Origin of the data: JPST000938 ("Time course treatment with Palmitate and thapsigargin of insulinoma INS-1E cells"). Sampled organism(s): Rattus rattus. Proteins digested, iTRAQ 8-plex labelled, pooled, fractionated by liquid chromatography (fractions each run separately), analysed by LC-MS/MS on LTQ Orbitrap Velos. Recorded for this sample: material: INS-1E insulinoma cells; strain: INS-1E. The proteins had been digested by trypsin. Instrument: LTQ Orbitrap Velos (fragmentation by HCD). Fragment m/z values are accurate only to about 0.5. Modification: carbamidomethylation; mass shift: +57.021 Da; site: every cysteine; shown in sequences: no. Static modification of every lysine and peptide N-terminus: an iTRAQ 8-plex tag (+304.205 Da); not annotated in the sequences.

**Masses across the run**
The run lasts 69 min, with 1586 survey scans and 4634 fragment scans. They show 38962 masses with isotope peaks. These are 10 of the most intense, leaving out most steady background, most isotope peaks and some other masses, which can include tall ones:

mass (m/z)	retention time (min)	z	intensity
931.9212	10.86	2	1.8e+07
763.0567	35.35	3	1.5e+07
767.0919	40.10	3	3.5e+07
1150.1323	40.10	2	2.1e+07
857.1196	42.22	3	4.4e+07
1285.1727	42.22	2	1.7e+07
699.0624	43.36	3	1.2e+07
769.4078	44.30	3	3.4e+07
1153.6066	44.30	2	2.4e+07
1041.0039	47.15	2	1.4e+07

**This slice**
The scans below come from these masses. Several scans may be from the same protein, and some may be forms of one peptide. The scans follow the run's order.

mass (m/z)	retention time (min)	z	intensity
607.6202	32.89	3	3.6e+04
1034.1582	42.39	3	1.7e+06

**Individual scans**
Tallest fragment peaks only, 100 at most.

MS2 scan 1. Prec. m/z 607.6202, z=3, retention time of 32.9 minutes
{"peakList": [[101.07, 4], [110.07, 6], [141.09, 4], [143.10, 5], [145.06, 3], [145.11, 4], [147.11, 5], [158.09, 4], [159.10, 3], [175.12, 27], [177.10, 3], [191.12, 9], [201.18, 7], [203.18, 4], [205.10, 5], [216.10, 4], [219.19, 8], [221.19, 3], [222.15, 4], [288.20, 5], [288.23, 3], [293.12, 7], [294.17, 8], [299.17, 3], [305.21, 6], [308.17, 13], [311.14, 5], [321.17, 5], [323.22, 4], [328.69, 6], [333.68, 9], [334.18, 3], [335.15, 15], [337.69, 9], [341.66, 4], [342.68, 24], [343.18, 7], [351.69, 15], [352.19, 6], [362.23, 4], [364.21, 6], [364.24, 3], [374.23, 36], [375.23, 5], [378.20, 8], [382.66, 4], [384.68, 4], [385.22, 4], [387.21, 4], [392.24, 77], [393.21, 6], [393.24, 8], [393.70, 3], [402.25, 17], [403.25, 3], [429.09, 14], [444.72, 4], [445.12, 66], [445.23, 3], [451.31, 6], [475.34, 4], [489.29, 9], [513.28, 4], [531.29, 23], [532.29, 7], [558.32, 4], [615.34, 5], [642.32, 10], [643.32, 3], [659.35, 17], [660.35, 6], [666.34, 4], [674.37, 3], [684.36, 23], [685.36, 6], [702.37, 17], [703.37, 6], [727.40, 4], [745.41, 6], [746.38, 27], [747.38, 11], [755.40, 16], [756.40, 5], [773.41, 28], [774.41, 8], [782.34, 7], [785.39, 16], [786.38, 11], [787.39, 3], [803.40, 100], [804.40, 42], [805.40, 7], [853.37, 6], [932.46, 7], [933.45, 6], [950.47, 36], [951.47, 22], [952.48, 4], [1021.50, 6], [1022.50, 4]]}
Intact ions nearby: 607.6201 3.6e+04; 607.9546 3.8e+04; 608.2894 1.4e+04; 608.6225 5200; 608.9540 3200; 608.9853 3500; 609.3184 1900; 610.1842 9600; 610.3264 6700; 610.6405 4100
Peptide: unassigned

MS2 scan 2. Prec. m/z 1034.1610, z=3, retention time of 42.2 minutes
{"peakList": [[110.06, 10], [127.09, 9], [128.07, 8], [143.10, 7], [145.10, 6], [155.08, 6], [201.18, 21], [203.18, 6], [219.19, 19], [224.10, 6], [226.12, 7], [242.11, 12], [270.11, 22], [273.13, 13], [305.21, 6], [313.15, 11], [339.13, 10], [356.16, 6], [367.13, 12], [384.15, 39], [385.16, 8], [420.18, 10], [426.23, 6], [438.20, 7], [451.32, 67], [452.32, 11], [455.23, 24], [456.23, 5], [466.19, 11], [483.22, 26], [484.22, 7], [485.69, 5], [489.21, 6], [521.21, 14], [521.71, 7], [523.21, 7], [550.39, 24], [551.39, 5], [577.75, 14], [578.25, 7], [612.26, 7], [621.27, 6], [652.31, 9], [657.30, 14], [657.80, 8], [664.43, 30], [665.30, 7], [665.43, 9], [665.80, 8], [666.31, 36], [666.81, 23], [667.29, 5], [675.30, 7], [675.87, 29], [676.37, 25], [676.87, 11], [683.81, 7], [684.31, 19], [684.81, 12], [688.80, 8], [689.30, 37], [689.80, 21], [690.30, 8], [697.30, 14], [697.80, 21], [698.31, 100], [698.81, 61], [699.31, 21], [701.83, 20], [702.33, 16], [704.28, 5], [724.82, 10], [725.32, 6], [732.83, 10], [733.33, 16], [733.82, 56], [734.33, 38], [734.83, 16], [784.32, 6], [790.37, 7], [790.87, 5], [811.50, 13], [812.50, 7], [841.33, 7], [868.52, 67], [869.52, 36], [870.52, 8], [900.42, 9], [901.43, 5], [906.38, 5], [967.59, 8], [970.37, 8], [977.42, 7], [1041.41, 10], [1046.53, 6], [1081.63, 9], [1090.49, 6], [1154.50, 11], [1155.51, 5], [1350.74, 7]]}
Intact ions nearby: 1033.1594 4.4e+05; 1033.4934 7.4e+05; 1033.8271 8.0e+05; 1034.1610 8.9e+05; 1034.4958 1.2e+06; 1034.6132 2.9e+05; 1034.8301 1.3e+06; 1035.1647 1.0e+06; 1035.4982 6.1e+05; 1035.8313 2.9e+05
Peptide: no confident match

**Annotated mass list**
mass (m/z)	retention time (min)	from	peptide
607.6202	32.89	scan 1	unknown
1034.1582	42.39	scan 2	unknown